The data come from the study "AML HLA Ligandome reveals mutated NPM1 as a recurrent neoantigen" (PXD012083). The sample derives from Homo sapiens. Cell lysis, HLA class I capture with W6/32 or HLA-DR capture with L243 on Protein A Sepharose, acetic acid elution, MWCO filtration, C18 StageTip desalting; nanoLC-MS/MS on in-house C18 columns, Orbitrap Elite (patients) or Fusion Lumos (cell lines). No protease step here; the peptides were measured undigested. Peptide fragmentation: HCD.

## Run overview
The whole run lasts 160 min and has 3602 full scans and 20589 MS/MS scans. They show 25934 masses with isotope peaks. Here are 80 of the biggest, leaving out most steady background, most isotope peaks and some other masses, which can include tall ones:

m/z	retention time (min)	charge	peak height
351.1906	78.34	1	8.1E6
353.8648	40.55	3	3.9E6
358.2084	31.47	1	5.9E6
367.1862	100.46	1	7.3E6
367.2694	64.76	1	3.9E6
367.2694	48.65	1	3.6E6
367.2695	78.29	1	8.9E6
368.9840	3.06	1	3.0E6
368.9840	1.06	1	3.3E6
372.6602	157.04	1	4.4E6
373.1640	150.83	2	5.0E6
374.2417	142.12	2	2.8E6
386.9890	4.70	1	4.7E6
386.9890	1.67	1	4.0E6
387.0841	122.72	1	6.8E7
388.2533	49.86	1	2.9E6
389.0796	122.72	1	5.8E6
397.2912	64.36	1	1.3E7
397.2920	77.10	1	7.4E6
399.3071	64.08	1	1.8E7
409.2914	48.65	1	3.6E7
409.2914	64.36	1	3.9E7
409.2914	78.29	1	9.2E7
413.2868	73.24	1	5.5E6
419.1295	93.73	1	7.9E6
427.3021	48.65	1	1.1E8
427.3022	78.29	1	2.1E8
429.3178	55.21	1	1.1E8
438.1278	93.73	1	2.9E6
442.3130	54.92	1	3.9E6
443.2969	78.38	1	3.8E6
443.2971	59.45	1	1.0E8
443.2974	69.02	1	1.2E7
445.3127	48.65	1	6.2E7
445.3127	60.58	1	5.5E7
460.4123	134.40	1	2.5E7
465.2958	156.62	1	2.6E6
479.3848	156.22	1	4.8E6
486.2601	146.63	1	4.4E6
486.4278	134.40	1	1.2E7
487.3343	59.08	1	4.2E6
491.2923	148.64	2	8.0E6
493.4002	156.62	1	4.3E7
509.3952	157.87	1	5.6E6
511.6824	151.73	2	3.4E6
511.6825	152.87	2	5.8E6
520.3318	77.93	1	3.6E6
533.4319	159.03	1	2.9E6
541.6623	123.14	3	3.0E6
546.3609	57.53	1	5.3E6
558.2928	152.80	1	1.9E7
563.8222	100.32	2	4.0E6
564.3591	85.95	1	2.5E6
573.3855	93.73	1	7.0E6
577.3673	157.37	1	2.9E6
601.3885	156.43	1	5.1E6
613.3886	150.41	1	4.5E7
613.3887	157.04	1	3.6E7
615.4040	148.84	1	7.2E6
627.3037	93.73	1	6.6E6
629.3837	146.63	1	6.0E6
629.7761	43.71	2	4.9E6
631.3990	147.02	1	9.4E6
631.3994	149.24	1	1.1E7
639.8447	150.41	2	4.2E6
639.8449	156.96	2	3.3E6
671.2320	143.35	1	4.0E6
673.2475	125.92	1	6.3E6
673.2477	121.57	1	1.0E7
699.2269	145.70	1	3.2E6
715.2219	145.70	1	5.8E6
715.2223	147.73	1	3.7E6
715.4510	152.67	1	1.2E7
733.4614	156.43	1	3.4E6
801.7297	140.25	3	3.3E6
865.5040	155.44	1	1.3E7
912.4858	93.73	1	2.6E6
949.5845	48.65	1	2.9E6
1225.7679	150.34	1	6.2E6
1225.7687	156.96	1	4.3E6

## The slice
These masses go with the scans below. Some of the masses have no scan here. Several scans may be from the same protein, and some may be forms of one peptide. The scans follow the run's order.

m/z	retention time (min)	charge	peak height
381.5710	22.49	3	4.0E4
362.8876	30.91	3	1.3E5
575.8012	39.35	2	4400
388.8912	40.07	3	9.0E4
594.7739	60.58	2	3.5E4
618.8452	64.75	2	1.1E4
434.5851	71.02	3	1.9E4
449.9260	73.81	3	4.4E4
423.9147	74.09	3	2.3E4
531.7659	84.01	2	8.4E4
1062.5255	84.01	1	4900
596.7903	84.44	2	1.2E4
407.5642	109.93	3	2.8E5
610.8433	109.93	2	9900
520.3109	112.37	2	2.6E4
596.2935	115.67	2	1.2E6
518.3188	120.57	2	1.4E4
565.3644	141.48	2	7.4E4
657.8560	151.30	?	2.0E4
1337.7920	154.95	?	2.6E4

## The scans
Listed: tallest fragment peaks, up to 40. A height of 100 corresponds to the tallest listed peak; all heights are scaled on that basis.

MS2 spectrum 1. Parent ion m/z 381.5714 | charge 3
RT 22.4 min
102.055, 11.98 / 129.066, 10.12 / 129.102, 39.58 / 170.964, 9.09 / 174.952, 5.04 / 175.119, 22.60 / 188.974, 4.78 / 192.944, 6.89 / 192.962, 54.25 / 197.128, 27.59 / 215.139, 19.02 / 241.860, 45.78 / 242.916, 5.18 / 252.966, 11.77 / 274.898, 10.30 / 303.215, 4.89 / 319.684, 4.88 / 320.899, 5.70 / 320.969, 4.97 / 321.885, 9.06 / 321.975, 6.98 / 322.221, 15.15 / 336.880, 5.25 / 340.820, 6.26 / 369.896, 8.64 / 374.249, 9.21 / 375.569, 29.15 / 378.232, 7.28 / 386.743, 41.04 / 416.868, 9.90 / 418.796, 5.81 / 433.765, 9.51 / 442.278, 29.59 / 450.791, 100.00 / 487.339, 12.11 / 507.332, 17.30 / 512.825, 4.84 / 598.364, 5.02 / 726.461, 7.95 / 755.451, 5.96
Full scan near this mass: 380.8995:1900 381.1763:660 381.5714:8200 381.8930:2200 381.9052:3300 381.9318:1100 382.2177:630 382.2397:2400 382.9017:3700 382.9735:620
Fragment ions:
ion	m/z
y1 +R	175.119
y2 +K	303.215
y3 +A	374.249
y4 +I	487.339
y5++ +R	322.221
y6++ +E	386.743
y7++ +K	450.791
y8++ +I	507.332
y6-NH3	755.451
y6-NH3++	378.232
y7-NH3++	442.278
b5-H2O++	319.684
a1	102.055
a2	215.139
precursor-H2O+++	375.569
Sequences that fit: {"EIKERIAKR": 0.99}

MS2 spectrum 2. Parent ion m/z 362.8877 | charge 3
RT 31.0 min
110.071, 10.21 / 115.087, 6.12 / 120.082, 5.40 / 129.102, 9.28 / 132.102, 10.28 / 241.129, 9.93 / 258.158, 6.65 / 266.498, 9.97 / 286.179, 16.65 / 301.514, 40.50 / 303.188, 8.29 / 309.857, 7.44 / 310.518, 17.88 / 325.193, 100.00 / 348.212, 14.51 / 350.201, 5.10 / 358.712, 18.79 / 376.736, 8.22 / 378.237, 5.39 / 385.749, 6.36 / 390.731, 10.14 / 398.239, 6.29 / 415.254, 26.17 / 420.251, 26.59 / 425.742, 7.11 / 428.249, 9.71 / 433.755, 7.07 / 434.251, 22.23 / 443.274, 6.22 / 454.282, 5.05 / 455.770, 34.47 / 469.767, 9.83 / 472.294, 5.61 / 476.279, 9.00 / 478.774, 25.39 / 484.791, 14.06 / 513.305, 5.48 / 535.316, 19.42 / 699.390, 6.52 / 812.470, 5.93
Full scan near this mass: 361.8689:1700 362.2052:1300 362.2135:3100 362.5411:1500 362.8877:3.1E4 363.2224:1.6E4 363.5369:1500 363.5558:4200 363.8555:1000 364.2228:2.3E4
Fragment ions:
ion	m/z
y1 +L	132.102
y6++	358.712
y7++ +L	415.254
b2 +TR	258.158
y6-NH3	699.390
y6-NH3++	350.201
y7-NH3	812.470
y8-NH3++	484.791
b2-NH3	241.129
b6-NH3++	390.731
b7-H2O++	433.755
b7-NH3++	434.251
b8-NH3++	469.767
Sequences that fit: {"TRLNRRSAL": 0.90}

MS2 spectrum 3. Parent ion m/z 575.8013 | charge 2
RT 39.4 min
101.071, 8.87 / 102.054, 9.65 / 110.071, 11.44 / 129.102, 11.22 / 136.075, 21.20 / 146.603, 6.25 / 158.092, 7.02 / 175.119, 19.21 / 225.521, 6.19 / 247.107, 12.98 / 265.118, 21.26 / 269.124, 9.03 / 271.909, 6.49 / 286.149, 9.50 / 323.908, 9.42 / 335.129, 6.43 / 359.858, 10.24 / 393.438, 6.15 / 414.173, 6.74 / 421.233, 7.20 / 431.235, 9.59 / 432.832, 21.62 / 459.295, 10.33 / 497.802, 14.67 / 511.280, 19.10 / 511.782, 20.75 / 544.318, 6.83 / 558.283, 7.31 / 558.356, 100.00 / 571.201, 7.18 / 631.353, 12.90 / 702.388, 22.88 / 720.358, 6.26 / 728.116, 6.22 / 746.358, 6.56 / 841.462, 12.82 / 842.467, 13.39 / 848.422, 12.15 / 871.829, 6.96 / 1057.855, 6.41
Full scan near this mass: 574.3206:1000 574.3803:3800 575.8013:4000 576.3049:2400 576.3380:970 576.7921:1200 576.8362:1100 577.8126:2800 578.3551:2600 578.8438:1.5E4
Fragment ions:
ion	m/z
y1 +R	175.119
y3 +QQ	431.235
y4 +L	544.318
y5 +S	631.353
y6 +A	702.388
y8++ +YR	511.280
b6	720.358
b7 +Q	848.422
y1-NH3	158.092
y2-NH3	286.149
y7-NH3	841.462
y7-NH3++	421.233
a1	102.054
a2	265.118
imm. Q	101.071
imm. Y	136.075
y8++ iso1	511.782
y7-NH3 iso1	842.467
Sequences that fit: {"EYRASLQQR": 0.99}

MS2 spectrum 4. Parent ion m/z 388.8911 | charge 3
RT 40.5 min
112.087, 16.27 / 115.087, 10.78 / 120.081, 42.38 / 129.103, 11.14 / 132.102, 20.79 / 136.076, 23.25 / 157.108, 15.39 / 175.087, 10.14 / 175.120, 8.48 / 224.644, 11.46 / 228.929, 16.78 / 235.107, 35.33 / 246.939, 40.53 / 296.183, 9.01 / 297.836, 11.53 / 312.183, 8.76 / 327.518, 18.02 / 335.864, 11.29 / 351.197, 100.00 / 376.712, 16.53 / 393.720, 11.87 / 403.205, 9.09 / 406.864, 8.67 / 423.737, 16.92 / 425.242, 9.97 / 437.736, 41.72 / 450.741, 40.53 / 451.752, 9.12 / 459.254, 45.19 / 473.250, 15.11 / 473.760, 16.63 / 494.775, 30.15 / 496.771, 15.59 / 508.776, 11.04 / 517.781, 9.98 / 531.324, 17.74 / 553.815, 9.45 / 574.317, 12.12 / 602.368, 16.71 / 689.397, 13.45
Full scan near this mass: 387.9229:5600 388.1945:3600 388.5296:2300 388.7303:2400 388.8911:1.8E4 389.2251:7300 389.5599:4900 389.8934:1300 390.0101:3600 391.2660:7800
Fragment ions:
ion	m/z
y1 +L	132.102
y5	531.324
y7 +SA	689.397
b2++ +RR	157.108
b2-NH3	296.183
b7-NH3++	437.736
b8-NH3++	473.250
b9-NH3++	508.776
imm. R-NH3	112.087
imm. Y	136.076
Sequences that fit: {"RRYSATRAAL": 0.99}

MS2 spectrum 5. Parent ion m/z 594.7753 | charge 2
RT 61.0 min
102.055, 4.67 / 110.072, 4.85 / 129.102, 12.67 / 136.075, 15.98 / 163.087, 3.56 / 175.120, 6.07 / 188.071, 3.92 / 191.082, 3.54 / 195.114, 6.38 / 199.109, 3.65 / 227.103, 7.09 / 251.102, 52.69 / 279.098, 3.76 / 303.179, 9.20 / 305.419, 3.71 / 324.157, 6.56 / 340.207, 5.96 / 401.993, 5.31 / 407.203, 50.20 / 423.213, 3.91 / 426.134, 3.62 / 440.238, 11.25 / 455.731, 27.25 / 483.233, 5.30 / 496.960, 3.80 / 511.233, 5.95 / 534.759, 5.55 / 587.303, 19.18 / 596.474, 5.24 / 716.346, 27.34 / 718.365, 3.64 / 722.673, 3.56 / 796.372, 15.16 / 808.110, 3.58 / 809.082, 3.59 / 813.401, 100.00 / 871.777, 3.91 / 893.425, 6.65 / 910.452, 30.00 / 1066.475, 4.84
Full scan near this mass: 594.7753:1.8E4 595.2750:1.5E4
Fragment ions:
ion	m/z
y1 +R	175.120
y2 +Q	303.179
y3 +H	440.238
y4 +F	587.303
y5 +E	716.346
y6 +P	813.401
y6++	407.203
y7 +P	910.452
y7++	455.731
b2 +DY	279.098
y3-NH3	423.213
y6-NH3	796.372
y7-NH3	893.425
a2	251.102
int. PP	195.114
int. PE-CO	199.109
int. PE	227.103
int. PPE	324.157
int. PEFH	511.233
imm. E	102.055
imm. H	110.072
imm. Y	136.075
Sequences that fit: {"DYPPEFHQR": 0.99}

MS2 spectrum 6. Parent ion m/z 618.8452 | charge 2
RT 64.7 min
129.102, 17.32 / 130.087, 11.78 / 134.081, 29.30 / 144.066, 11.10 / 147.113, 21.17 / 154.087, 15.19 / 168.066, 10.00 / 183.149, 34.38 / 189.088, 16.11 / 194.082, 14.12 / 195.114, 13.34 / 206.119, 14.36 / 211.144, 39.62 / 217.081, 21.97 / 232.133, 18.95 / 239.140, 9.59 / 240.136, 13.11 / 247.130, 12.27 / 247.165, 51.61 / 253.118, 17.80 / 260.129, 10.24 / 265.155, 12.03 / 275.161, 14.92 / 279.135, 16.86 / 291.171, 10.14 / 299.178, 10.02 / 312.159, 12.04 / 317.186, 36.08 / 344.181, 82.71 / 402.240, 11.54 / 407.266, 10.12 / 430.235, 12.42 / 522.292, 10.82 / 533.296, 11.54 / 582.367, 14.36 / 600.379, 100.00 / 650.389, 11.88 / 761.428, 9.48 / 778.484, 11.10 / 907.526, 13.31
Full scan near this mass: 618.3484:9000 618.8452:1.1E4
Fragment ions:
ion	m/z
y1 +K	147.113
y3 +FL	407.266
y4 +D	522.292
y5 +K	650.389
y6 +K	778.484
y7 +E	907.526
b2 +DT	217.081
y1-H2O	129.102
y1-NH3	130.087
y5-NH3++	317.186
b3-H2O	312.159
a2	189.088
int. TLE	344.181
Sequences that fit: {"DTLEKKDFLK": 0.99}

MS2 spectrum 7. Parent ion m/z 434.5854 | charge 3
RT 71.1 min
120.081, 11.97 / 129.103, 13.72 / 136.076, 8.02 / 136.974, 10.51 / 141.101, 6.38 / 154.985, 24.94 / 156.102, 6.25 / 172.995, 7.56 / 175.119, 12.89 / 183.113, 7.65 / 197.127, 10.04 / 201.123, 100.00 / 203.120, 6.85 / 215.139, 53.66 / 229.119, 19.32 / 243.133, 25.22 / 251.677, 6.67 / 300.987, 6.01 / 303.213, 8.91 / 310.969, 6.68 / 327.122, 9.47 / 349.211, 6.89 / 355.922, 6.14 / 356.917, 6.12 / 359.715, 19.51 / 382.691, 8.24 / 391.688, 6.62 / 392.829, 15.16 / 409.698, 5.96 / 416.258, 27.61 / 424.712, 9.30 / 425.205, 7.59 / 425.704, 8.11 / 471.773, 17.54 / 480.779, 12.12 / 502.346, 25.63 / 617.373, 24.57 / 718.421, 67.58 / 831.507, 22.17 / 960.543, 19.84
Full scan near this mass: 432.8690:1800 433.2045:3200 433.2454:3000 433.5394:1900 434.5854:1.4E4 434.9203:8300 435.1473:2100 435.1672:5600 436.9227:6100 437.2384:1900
Fragment ions:
ion	m/z
y1 +R	175.119
y2 +K	303.213
y4 +AK	502.346
y4++	251.677
y5 +D	617.373
y6 +T	718.421
y6++	359.715
y7 +I	831.507
y7++	416.258
y8 +E	960.543
y8++	480.779
b2 +DL	229.119
y8-H2O++	471.773
a2	201.123
int. IT-H2O	197.127
int. IT	215.139
int. IE	243.133
Sequences that fit: {"DLIEITDAKKR": 0.99}

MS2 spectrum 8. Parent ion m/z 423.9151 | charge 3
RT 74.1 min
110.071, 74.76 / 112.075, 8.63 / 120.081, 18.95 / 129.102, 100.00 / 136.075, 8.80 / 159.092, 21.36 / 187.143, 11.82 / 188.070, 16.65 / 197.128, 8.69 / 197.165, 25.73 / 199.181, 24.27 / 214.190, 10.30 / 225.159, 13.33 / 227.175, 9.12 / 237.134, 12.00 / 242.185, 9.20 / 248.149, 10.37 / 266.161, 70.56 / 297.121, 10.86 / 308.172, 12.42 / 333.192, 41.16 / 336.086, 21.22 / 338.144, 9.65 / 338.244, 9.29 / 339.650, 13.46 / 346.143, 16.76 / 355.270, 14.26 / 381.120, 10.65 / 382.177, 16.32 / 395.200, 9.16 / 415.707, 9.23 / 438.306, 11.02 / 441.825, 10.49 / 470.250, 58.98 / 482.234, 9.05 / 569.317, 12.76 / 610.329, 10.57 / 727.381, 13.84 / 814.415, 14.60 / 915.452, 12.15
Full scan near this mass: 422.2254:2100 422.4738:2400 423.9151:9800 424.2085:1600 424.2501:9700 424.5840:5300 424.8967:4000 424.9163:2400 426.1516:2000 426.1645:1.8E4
Fragment ions:
ion	m/z
y2 +KW	333.192
y3 +H	470.250
y4 +V	569.317
y6 +SA	727.381
y7 +S	814.415
y8 +T	915.452
b2 +KL	242.185
b3 +L	355.270
b2-NH3	225.159
b3-NH3	338.244
b4-H2O	438.306
a2	214.190
int. AVH	308.172
int. SAVH	395.200
imm. H	110.071
imm. W	159.092
Sequences that fit: {"KLLTSSAVHKW": 0.99}

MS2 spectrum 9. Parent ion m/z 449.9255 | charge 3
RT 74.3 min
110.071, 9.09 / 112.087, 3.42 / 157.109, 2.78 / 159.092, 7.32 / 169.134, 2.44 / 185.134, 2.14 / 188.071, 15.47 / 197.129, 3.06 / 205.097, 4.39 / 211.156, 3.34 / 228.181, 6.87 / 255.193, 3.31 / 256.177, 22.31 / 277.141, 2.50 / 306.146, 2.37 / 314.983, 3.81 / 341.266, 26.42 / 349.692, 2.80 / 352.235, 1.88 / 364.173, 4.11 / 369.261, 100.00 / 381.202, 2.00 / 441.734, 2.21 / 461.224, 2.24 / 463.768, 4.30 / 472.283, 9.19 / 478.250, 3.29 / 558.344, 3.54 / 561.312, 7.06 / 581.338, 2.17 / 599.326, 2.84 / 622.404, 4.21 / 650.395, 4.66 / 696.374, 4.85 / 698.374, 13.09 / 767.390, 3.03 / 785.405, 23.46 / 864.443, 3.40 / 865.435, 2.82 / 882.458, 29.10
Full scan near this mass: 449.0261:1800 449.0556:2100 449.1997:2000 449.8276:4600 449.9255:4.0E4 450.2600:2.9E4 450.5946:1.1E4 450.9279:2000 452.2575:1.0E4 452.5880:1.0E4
Fragment ions:
ion	m/z
y1 +W	205.097
y2 +T	306.146
y4 +RV	561.312
y5 +H	698.374
y5++	349.692
y6 +S	785.405
y7 +P	882.458
y7++	441.734
b2 +RV	256.177
b3 +L	369.261
b3++	185.134
b6 +PPS	650.395
b8++ +HR	472.283
y6-H2O	767.390
y7-H2O	864.443
y7-NH3	865.435
b3-NH3	352.235
b8-NH3++	463.768
a2	228.181
a3	341.266
a6	622.404
int. SHR	381.202
int. PSHR	478.250
imm. H	110.071
imm. R-NH3	112.087
imm. W	159.092
Sequences that fit: {"RVLPPSHRVTW": 0.99}

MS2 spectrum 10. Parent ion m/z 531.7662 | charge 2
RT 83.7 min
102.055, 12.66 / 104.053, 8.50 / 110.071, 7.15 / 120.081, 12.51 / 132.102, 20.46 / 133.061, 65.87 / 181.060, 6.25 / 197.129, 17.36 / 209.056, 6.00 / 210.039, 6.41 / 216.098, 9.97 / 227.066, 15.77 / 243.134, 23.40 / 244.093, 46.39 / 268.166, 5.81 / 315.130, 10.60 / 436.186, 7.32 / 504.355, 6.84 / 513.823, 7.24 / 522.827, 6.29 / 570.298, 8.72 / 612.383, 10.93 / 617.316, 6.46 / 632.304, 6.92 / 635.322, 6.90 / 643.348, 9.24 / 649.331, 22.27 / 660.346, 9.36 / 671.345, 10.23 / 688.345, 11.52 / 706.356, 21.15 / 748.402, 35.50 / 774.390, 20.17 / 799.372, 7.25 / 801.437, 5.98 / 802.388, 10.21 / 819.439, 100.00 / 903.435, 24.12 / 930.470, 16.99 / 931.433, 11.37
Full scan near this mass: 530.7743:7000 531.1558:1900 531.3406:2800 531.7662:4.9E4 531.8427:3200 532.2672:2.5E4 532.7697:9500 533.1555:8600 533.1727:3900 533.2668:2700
Fragment ions:
ion	m/z
y1 +I	132.102
y5	649.331
y6 +V	748.402
y7 +A	819.439
b2 +DQ	244.093
b3 +A	315.130
b5 +VR	570.298
b6 +T	671.345
b7 +M	802.388
b8 +E	931.433
y2-H2O	243.134
y5-NH3	632.304
y7-H2O	801.437
y8-NH3	930.470
b2-NH3	227.066
a2	216.098
a6	643.348
a7	774.390
a8	903.435
imm. E	102.055
imm. M	104.053
Sequences that fit: {"DQAVRTMEI": 0.99}

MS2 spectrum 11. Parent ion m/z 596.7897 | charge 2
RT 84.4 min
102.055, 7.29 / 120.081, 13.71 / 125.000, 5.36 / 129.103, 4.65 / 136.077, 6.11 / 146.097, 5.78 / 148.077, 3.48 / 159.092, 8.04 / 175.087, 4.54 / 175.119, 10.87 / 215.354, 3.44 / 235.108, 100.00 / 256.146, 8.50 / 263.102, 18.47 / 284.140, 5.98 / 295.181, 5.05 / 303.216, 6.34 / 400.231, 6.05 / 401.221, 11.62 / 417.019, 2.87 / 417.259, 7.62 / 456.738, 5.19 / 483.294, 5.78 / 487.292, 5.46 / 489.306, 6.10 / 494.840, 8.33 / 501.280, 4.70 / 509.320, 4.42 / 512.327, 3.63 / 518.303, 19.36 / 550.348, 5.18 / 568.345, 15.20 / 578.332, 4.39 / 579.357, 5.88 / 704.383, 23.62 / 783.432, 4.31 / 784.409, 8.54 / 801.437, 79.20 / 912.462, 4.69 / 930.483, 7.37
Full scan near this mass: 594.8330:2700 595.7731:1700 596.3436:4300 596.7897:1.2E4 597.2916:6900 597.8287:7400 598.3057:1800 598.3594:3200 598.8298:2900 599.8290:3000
Fragment ions:
ion	m/z
y1 +R	175.119
y2 +K	303.216
y3 +N	417.259
y4 +T	518.303
y5 +W	704.383
y6 +P	801.437
y6++	401.221
y7 +E	930.483
b2 +DF	263.102
y3-NH3	400.231
y4-NH3	501.280
y6-H2O	783.432
y6-NH3	784.409
y7-H2O	912.462
y7-H2O++	456.738
a2	235.108
int. PW-CO	256.146
int. PW	284.140
imm. E	102.055
imm. F	120.081
imm. W	159.092
Sequences that fit: {"DFEPWTNKR": 0.99}

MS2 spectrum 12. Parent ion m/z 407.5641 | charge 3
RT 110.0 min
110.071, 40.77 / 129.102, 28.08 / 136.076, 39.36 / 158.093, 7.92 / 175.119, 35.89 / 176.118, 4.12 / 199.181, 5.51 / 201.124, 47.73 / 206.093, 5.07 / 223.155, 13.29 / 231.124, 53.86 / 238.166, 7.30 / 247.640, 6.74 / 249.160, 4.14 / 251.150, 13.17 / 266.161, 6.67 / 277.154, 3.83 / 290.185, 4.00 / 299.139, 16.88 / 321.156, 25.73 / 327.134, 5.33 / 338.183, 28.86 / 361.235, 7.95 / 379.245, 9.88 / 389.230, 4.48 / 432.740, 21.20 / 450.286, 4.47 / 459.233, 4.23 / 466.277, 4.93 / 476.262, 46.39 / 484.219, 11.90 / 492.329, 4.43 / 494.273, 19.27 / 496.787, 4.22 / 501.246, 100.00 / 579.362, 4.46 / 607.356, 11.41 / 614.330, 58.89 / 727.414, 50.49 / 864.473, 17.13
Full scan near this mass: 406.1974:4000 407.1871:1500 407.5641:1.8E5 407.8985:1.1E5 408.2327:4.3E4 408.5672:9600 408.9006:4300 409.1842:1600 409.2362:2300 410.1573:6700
Fragment ions:
ion	m/z
y1 +R	175.119
y2 +Y	338.183
y3 +Y	501.246
y4 +I	614.330
y5 +L	727.414
y6 +H	864.473
y6++	432.740
y7++ +K	496.787
b4	494.273
b4++	247.640
b5 +L	607.356
y1-NH3	158.093
y2-NH3	321.156
y3-NH3	484.219
b4-H2O	476.262
a2	201.124
a4	466.277
a5	579.362
int. HL-CO	223.155
int. KH-CO	238.166
int. IY-CO	249.160
int. HL	251.150
int. KH	266.161
int. IY	277.154
int. YY-CO	299.139
int. YY	327.134
int. LKH	379.245
int. LKHL	492.329
imm. H	110.071
imm. Y	136.076
Sequences that fit: {"DLKHLIYYR": 0.99}

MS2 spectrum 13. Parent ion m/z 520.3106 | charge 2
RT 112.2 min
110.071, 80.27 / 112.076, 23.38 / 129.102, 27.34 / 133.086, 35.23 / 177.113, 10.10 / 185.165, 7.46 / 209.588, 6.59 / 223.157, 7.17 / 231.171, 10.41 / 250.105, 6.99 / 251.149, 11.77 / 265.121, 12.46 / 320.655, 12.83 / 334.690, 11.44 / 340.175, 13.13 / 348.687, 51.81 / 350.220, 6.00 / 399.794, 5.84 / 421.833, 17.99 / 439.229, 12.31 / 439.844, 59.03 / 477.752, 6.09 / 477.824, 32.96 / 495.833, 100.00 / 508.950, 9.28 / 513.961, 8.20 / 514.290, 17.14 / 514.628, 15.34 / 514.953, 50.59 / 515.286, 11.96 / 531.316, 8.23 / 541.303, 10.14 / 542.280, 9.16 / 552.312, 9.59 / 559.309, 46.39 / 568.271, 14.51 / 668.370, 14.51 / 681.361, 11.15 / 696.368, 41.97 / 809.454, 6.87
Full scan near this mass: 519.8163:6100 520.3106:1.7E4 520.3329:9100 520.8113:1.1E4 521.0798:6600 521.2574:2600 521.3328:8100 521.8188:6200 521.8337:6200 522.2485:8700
Fragment ions:
ion	m/z
y2 +VL	231.171
b5	559.309
b6 +H	696.368
b6++	348.687
b7 +L	809.454
b5-H2O	541.303
b5-NH3	542.280
b6-NH3++	340.175
a5	531.316
a6	668.370
int. HLV	350.220
int. STLH	439.229
imm. H	110.071
Sequences that fit: {"KESTLHLVL": 0.35, "anything else": 0.65}

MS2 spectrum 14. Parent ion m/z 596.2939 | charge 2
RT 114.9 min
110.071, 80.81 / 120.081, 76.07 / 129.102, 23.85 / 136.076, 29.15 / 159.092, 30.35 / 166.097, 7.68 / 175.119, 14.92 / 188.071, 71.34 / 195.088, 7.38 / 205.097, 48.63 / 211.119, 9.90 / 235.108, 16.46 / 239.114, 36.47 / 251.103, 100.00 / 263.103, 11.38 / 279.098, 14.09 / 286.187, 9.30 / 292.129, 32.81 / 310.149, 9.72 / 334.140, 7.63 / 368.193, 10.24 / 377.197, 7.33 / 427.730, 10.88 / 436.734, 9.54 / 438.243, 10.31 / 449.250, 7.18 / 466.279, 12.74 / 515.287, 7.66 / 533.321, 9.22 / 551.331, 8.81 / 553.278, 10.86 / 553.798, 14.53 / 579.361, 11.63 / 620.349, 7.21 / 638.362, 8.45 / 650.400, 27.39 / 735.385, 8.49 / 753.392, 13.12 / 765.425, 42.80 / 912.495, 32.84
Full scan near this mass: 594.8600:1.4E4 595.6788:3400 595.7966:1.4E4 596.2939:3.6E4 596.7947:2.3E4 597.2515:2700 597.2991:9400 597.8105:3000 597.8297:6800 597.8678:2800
Fragment ions:
ion	m/z
y1 +W	205.097
y2 +S	292.129
b2 +HT	239.114
b3 +A	310.149
b4 +K	438.243
b5 +I	551.331
b6 +S	638.362
b7 +D	753.392
b7++	377.197
b5-H2O	533.321
b6-H2O	620.349
b7-H2O	735.385
b7-H2O++	368.193
a2	211.119
int. FS	235.108
int. DF	263.103
imm. H	110.071
imm. F	120.081
imm. W	159.092
Sequences that fit: {"HTAKISDFSW": 0.99}

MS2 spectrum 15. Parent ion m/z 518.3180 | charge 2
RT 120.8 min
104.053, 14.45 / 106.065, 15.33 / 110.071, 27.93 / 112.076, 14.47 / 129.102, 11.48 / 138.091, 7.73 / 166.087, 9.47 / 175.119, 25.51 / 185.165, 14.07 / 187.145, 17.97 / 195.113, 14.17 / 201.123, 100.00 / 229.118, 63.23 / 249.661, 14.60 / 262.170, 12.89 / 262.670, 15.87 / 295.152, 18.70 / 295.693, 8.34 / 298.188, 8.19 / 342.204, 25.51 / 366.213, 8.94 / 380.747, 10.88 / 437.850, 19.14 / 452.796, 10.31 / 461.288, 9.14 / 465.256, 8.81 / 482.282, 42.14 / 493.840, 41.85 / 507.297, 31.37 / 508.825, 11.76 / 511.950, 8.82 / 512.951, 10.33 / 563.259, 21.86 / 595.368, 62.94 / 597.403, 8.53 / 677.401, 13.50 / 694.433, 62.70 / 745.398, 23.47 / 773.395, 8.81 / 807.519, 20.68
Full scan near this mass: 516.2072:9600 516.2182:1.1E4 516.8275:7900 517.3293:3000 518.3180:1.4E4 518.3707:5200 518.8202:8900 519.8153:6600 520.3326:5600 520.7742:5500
Fragment ions:
ion	m/z
y1 +R	175.119
y4 +GLH	482.282
y5 +L	595.368
y5++	298.188
y6 +V	694.433
y7 +L	807.519
b2 +DL	229.118
b3 +L	342.204
y2-NH3	295.152
y4-NH3	465.256
y6-NH3	677.401
a2	201.123
imm. H	110.071
Sequences that fit: {"DLLVLGLHR": 0.99}

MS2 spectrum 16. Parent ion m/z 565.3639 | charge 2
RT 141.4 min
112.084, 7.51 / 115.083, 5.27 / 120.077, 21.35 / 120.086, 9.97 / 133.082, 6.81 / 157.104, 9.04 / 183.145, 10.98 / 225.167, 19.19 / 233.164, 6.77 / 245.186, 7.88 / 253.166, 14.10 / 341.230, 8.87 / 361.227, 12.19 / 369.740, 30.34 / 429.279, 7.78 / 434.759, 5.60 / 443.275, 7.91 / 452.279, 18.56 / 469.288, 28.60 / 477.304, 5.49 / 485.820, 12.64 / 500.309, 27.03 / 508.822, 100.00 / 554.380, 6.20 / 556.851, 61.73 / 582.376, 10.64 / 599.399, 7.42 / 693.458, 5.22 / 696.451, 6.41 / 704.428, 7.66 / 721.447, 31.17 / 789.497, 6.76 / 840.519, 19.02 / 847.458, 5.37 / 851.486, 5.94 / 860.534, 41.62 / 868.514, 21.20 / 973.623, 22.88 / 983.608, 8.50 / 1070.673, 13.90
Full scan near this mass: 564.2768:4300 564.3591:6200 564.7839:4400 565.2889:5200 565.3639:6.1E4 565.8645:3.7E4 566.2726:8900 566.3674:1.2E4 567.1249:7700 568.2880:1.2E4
Fragment ions:
ion	m/z
y2 +LL	245.186
y6	789.497
y7 +A	860.534
y8 +I	973.623
b3 +RIA	341.230
b4 +Q	469.288
b5 +L	582.376
b6++ +R	369.740
b7++ +F	443.275
b2-NH3	253.166
b6-NH3	721.447
b6-NH3++	361.227
b7-NH3	868.514
b7-NH3++	434.759
a5	554.380
precursor-NH3++	556.851
Sequences that fit: {"RIAQLRFLL": 0.99}

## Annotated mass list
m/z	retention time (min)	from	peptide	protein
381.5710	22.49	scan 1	EIKERIAKR	BIN2
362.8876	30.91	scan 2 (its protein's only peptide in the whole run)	TRLNRRSAL	WDR45 (rests on one peptide)
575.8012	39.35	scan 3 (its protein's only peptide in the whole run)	EYRASLQQR	ZFYVE27 (rests on one peptide)
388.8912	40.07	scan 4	RRYSATRAAL	SYNE3
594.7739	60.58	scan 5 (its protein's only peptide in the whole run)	DYPPEFHQR	YTHDC1 (rests on one peptide)
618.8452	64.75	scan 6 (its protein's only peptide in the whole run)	DTLEKKDFLK	SFXN3 (rests on one peptide)
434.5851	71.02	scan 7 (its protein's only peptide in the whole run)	DLIEITDAKKR	KMT5A (rests on one peptide)
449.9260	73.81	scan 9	RVLPPSHRVTW	VAV1
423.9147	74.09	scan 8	KLLTSSAVHKW	USP24
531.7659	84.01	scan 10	DQAVRTMEI	BIN2
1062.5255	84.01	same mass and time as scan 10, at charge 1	DQAVRTMEI	BIN2
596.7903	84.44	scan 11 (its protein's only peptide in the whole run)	DFEPWTNKR	VPS35L (rests on one peptide)
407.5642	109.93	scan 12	DLKHLIYYR	PRPF8
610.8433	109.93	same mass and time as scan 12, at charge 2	DLKHLIYYR	PRPF8
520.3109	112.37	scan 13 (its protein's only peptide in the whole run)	KESTLHLVL (only a guess)	UBA52 (or a close relative), if the peptide is right (rests on one peptide)
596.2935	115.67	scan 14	HTAKISDFSW	RBBP7 (or a close relative)
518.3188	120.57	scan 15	DLLVLGLHR	PRPF8
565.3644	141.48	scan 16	RIAQLRFLL	PSMD6
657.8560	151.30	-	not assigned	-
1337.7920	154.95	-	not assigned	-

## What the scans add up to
- Scans 1 and 10: 2 peptides of Bridging integrator 2 (BIN2, Q9UBW5). These scans cover residues 119-127 and 134-142 of its 565 residues.
- Scans 12 and 15: 2 peptides of Pre-mRNA-processing-splicing factor 8 (PRPF8, Q6P2Q9). These scans cover residues 607-615 and 1049-1057 of its 2335 residues.